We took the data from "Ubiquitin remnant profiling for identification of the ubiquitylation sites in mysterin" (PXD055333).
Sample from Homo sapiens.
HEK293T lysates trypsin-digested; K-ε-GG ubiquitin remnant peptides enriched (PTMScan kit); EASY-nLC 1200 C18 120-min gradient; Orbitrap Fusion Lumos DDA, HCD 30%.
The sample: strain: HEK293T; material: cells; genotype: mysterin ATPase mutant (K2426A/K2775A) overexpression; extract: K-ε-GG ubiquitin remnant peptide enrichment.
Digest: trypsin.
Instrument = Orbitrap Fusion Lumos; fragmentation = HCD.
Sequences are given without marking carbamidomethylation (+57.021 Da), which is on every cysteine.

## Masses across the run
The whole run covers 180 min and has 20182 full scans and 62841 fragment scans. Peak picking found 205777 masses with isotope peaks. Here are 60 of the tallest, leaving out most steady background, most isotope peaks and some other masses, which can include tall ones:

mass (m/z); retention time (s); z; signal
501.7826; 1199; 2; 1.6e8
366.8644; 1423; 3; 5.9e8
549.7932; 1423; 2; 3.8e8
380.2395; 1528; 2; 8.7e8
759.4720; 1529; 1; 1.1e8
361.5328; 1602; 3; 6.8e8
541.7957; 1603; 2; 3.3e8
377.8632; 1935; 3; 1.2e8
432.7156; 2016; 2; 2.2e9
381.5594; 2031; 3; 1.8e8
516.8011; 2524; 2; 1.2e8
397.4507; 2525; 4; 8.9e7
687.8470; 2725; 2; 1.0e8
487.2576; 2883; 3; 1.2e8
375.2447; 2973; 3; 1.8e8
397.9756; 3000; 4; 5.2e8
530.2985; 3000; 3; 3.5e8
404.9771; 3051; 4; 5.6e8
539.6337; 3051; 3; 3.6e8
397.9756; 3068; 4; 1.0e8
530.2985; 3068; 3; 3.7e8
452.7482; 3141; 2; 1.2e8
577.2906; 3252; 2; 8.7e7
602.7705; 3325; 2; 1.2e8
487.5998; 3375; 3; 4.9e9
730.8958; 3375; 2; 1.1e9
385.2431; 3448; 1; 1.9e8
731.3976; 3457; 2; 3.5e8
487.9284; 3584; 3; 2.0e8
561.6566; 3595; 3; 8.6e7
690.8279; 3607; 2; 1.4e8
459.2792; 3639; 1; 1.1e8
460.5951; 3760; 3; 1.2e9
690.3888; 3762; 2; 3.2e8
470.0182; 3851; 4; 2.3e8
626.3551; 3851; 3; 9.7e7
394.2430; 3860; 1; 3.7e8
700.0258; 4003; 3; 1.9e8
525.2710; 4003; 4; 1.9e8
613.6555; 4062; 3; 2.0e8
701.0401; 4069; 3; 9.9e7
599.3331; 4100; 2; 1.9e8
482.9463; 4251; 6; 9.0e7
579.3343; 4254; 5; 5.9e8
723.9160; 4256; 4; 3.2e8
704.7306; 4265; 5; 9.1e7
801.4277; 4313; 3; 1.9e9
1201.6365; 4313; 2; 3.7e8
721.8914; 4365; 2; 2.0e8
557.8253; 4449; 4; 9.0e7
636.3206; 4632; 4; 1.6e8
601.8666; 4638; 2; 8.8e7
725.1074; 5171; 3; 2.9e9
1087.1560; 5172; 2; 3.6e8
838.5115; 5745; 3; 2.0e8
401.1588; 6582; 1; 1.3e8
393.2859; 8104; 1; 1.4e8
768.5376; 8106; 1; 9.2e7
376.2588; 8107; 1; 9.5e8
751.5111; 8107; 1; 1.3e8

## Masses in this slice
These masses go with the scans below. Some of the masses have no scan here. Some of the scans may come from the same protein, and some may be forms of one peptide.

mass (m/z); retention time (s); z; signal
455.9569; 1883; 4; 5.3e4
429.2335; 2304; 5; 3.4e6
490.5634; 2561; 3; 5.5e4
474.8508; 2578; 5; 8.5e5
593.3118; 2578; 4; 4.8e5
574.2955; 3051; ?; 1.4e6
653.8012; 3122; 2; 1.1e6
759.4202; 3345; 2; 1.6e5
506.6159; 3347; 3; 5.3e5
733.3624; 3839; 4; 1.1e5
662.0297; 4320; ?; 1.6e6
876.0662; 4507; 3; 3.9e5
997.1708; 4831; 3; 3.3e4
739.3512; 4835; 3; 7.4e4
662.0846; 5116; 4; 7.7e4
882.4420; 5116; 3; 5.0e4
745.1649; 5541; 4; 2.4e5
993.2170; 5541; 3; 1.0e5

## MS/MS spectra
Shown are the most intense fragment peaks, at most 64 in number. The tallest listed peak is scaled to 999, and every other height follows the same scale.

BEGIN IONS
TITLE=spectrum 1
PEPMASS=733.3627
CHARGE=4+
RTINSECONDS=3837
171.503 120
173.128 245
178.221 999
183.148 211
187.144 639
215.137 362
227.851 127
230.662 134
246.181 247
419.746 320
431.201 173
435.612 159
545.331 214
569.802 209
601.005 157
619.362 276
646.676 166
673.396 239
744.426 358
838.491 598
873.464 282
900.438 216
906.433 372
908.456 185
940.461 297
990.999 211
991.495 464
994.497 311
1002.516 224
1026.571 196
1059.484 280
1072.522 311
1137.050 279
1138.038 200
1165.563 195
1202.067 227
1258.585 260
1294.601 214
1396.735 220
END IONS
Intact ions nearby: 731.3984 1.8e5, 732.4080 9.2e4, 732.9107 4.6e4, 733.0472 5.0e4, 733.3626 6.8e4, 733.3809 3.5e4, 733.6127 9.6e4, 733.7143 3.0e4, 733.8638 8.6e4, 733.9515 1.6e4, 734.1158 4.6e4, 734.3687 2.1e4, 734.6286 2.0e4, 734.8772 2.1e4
Best match: LTSLNEEYTK(+114.04)NKTEYEEAQDAIVK 65%; LTSLNEEYTKNK(+114.04)TEYEEAQDAIVK 35%
Source protein: DNA mismatch repair protein Msh2 (MSH2, P43246)
Assigned peaks for the leading candidate:
187.14	a2
215.14	b2
246.18	y2
545.33	y5
673.40	y6
744.43	y7
873.46	y8
940.46	y15++
991.00	y16++
991.50	y16++ iso1
1002.52	y9
1072.52	y17++
1137.05	y18++
1165.56	y10
1258.59	y20++
1294.60	y11

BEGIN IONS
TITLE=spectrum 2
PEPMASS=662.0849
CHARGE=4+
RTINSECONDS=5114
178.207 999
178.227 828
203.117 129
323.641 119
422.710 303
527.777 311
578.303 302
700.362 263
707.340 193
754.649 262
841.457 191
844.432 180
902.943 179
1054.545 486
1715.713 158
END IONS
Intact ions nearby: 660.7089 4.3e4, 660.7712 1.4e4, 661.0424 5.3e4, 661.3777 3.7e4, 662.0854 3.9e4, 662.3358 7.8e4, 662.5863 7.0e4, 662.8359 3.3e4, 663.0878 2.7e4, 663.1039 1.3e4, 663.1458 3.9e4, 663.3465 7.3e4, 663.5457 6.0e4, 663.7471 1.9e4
Best match: GSNVK(+114.04)GAIFEEMLTPLHMSQSVR 90%
Source protein: BTB/POZ domain-containing protein KCTD9 (KCTD9, Q7L273)
Assigned peaks:
422.71	y7++
527.78	y9++
578.30	y10++
700.36	y12++
841.46	b8
902.94	y15++
1054.55	y9

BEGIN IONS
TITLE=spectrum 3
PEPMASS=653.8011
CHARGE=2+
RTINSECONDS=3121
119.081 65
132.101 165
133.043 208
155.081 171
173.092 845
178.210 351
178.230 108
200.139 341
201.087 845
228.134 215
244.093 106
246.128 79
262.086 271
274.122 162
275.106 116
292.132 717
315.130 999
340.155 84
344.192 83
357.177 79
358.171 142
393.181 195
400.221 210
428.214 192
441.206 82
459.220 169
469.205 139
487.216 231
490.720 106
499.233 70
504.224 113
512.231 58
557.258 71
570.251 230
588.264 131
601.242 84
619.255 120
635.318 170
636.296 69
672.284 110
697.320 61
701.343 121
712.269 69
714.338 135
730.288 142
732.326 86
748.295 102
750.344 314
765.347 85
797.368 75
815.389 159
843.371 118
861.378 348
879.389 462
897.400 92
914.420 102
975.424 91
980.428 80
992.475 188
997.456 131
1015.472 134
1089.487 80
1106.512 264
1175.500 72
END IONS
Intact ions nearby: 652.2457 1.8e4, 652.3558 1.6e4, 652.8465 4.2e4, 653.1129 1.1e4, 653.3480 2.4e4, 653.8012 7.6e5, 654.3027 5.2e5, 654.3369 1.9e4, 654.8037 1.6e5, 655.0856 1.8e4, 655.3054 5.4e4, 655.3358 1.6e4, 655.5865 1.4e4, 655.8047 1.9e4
Best match: AENLEDK(+114.04)TCI 99%
Source protein: Glycoprotein integral membrane protein 1 (GINM1, Q9NU53)
Assigned peaks:
132.10	y1
133.04	C(cam) immonium
173.09	a2
200.14	internal-NL-CO
201.09	b2
228.13	internal-NL
244.09	internal-EN
262.09	internal-TC
274.12	y2-H2O
292.13	y2
315.13	b3
344.19	internal-K(+114.04)T
357.18	internal-ENL
358.17	internal-DK(+114.04)
393.18	y3
400.22	a4
428.21	b4
441.21	internal-DK(+114.04)T-H2O
459.22	internal-DK(+114.04)T
469.21	internal-EDK(+114.04)-H2O
487.22	internal-EDK(+114.04)
499.23	b8-H2O++
504.22	internal-K(+114.04)TC
557.26	b5
588.26	internal-EDK(+114.04)T
619.26	internal-DK(+114.04)TC
635.32	y4
672.28	b6
732.33	y5-H2O
750.34	y5
861.38	y6-H2O
879.39	y6
897.40	b7-NH3
914.42	b7
992.48	y7
997.46	b8-H2O
1015.47	b8
1089.49	y8-NH3
1106.51	y8
1175.50	b9

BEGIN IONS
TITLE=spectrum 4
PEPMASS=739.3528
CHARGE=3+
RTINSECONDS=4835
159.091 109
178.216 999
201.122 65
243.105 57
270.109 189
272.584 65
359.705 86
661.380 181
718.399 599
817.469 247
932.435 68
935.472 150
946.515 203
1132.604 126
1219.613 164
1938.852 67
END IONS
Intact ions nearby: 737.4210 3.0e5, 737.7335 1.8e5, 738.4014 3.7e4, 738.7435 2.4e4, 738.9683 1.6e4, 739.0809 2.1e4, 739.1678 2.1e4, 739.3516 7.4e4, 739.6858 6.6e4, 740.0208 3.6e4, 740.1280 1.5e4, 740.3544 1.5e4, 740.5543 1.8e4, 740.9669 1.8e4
Best match: GTEFGIDYNSWEVGPK(+114.04)FR 90%
Source protein: Protein AAR2 homolog (AAR2, Q9Y312)
Assigned peaks:
159.09	W immonium
270.11	b3-H2O
359.71	y5++
661.38	y4
718.40	y5
817.47	y6
946.52	y7
1132.60	y8
1219.61	y9

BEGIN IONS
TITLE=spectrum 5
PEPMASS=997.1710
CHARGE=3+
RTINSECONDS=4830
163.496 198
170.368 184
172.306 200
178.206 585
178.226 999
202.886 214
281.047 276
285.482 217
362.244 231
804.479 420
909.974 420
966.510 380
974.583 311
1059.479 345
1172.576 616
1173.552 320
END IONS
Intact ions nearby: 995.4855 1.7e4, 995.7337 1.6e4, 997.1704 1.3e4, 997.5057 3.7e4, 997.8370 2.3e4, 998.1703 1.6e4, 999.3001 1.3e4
Best match: K(+114.04)GEQMNSAVLPEM(+15.99)ENQVAVSSLSAVIK 60%
Source protein: DNA mismatch repair protein Msh2 (MSH2, P43246), if the peptide is right
Assigned peaks:
804.48	y8
974.58	y10
1059.48	b9
1172.58	b10

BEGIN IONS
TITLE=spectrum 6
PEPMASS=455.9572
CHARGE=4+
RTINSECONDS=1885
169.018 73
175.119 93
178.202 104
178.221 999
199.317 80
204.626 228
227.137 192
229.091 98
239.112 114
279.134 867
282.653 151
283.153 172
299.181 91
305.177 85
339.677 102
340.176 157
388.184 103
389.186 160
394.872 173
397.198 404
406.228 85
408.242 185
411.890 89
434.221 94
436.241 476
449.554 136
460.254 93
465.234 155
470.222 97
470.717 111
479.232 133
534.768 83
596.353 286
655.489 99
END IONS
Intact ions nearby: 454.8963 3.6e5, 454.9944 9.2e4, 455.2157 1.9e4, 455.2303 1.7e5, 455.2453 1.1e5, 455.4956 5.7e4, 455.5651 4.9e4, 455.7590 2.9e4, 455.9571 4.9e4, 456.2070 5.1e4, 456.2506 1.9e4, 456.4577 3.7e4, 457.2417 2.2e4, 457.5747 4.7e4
Best match: unknown

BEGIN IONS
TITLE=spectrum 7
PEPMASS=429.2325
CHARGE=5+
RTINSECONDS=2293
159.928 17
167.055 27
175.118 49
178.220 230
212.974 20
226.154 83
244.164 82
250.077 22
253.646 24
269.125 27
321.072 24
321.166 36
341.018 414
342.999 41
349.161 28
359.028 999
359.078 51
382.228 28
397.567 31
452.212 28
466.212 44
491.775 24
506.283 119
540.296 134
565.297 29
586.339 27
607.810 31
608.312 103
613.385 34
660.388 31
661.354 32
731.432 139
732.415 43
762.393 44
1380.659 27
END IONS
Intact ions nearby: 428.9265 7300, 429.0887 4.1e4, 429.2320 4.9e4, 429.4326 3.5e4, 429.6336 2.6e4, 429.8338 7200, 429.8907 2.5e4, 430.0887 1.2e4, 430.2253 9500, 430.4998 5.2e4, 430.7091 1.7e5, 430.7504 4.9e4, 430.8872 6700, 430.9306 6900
Best match: PK(+114.04)PGGGPGLSTPGGHPKPPHR 90%
Source protein: Splicing factor, proline- and glutamine-rich (SFPQ, P23246)
Assigned peaks:
175.12	y1
253.65	y4++
269.13	internal-PGGG
349.16	internal-PGGH
491.78	y9++
506.28	y4
540.30	y10++
608.31	b6
731.43	y6
762.39	b8

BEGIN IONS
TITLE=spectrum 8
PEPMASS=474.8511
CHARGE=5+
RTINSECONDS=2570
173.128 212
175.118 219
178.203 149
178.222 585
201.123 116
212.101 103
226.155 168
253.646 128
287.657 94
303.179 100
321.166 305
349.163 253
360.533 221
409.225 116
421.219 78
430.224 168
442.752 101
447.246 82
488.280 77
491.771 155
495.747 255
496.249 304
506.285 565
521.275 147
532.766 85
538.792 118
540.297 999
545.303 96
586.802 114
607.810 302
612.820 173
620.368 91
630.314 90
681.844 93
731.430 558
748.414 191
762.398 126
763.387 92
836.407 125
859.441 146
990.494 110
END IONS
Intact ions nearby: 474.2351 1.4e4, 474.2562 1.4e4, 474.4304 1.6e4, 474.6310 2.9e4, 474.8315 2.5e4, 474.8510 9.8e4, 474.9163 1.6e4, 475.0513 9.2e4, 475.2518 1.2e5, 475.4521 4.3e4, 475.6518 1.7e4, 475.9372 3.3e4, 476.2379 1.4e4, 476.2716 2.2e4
Compared with scan 7, this peptide measures about 228.09 Da heavier. Shared peaks include scan 7's y1, y4, y4++, y6, y9++ and y10++. Moved by the same mass: that scan's b6 to 836.41 (b10 here), b8 to 990.49 (b12 here).
Best match: MPGGPKPGGGPGLSTPGGHPKPPHR 90%
Source protein: Splicing factor, proline- and glutamine-rich (SFPQ, P23246)
Assigned peaks:
173.13	internal-LS-CO
175.12	y1
201.12	internal-LS
226.16	internal-PK
253.65	y4++
349.16	internal-PGGH
360.53	y10+++
409.23	y3
491.77	y9++
495.75	b12++
496.25	b12++ iso1
506.29	y4
540.30	y10++
586.80	b14-H2O++
731.43	y6
836.41	b10
990.49	b12

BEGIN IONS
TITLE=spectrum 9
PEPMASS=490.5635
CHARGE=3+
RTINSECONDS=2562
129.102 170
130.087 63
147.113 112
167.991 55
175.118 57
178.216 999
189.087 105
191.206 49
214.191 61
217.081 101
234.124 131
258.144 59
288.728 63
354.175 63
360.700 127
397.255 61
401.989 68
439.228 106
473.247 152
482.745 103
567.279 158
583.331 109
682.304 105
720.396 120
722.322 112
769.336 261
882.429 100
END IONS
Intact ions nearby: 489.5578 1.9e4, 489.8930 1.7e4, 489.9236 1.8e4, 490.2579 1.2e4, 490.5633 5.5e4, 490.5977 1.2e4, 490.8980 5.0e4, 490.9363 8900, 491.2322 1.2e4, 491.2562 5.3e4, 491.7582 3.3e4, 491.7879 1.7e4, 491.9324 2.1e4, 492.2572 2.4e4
Best match: SEEK(+114.04)ISDSEGFK 99%
Source protein: Splicing factor, proline- and glutamine-rich (SFPQ, P23246)
Assigned peaks:
129.10	y1-H2O
130.09	y1-NH3
147.11	y1
189.09	a2
217.08	b2
567.28	y5
682.30	y6
769.34	y7
882.43	y8

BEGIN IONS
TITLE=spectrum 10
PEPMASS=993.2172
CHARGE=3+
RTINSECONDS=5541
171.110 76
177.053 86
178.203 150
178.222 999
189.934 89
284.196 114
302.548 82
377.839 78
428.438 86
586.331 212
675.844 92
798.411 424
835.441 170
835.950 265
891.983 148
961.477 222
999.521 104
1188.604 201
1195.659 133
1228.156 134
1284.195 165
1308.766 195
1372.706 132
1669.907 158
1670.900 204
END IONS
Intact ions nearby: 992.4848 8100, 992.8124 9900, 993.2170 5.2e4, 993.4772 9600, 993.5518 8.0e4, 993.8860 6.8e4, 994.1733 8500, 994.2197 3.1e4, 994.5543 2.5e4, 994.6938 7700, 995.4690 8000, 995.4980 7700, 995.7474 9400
Best match: GILQLDK(+114.04)VDVIPVTAINLYPDGPEKR 90%
Source protein: Glycoprotein integral membrane protein 1 (GINM1, Q9NU53)
Assigned peaks:
171.11	b2
284.20	b3
586.33	y5
798.41	y7
835.44	y15++
835.95	y15++ iso1
891.98	y16++
961.48	y8
1188.60	y10
1195.66	b10
1308.77	b11
1372.71	y12
1669.91	y15
1670.90	y15 iso1

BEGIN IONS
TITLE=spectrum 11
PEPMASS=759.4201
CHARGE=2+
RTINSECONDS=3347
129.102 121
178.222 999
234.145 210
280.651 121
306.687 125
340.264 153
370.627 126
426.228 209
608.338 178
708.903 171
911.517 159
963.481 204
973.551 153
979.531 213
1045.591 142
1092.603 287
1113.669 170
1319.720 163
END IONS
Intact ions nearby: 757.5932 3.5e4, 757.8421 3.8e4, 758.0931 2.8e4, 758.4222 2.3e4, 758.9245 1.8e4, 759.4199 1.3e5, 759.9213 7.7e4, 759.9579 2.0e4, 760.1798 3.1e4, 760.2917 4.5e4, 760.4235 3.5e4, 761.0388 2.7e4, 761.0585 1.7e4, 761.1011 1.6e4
Best match: TPVQIK(+114.04)EFGAVSK 99%
Source protein: U3 small nucleolar RNA-associated protein 15 homolog (UTP15, Q8TED0)
Assigned peaks:
129.10	y1-H2O
234.15	y2
426.23	b4
608.34	y6
708.90	y12++
979.53	y8
1092.60	y9
1319.72	y11

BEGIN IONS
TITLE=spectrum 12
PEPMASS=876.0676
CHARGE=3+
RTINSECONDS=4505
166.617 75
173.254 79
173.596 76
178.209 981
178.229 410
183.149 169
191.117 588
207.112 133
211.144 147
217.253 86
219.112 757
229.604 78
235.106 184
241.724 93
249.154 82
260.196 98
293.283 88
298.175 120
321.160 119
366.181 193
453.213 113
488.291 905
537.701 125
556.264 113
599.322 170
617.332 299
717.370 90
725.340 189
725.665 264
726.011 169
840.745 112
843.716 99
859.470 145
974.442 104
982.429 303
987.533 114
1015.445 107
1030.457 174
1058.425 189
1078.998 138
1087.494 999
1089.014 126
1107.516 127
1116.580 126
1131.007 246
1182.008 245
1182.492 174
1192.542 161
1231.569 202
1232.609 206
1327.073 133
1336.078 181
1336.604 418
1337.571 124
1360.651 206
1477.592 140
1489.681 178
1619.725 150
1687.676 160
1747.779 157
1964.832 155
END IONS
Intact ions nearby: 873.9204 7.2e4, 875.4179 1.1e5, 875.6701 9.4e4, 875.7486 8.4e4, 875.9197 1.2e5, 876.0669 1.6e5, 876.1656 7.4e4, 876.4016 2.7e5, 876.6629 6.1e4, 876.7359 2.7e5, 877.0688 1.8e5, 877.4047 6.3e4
Best match: FAFSPLSEEEEEDEQK(+114.04)EPMLK 99%
Source protein: Transmembrane protein 87A (TMEM87A, Q8NBN3)
Assigned peaks:
183.15	internal-PL-CO
191.12	a2
207.11	internal-FS-CO
211.14	internal-PL
219.11	b2
235.11	internal-FS
260.20	y2
298.18	internal-SPL
366.18	b3
453.21	b4
488.29	y4
556.26	internal-PLSEE
599.32	y5-H2O
617.33	y5
859.47	y6
982.43	y15++
987.53	y7
1030.46	y16-NH3++
1087.49	y17++
1116.58	y8
1131.01	y18++
1360.65	y10
1489.68	y11
1747.78	y13

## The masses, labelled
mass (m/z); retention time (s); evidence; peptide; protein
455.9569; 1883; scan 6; unassigned; -
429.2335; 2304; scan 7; PK(+114.04)PGGGPGLSTPGGHPKPPHR; SFPQ
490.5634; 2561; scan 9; SEEK(+114.04)ISDSEGFK; SFPQ
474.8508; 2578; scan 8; MPGGPKPGGGPGLSTPGGHPKPPHR; SFPQ
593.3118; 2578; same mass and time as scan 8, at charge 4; MPGGPKPGGGPGLSTPGGHPKPPHR; SFPQ
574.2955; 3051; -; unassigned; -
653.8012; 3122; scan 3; AENLEDK(+114.04)TCI; GINM1
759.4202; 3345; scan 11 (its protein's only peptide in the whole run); TPVQIK(+114.04)EFGAVSK; UTP15 (rests on one peptide)
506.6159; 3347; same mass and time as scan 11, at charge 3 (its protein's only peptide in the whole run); TPVQIK(+114.04)EFGAVSK; UTP15 (rests on one peptide)
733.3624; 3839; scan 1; LTSLNEEYTK(+114.04)NKTEYEEAQDAIVK (site uncertain); MSH2
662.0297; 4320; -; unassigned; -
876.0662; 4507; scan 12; FAFSPLSEEEEEDEQK(+114.04)EPMLK; TMEM87A
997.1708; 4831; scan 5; K(+114.04)GEQMNSAVLPEM(+15.99)ENQVAVSSLSAVIK (uncertain); MSH2, if the peptide is right
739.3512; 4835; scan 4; GTEFGIDYNSWEVGPK(+114.04)FR; AAR2
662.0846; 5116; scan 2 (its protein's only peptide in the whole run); GSNVK(+114.04)GAIFEEMLTPLHMSQSVR; KCTD9 (rests on one peptide)
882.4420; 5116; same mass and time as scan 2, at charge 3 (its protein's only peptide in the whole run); GSNVK(+114.04)GAIFEEMLTPLHMSQSVR; KCTD9 (rests on one peptide)
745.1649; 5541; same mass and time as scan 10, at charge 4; GILQLDK(+114.04)VDVIPVTAINLYPDGPEKR; GINM1
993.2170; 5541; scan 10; GILQLDK(+114.04)VDVIPVTAINLYPDGPEKR; GINM1

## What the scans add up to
- Scans 3 and 10: 2 peptides of Glycoprotein integral membrane protein 1 (GINM1, Q9NU53). These scans cover residues 295-330 of its 330 residues.
- Scans 7, 8 and 9: 3 peptides of Splicing factor, proline- and glutamine-rich (SFPQ, P23246). These scans cover residues 212-236 and 268-279 of its 707 residues.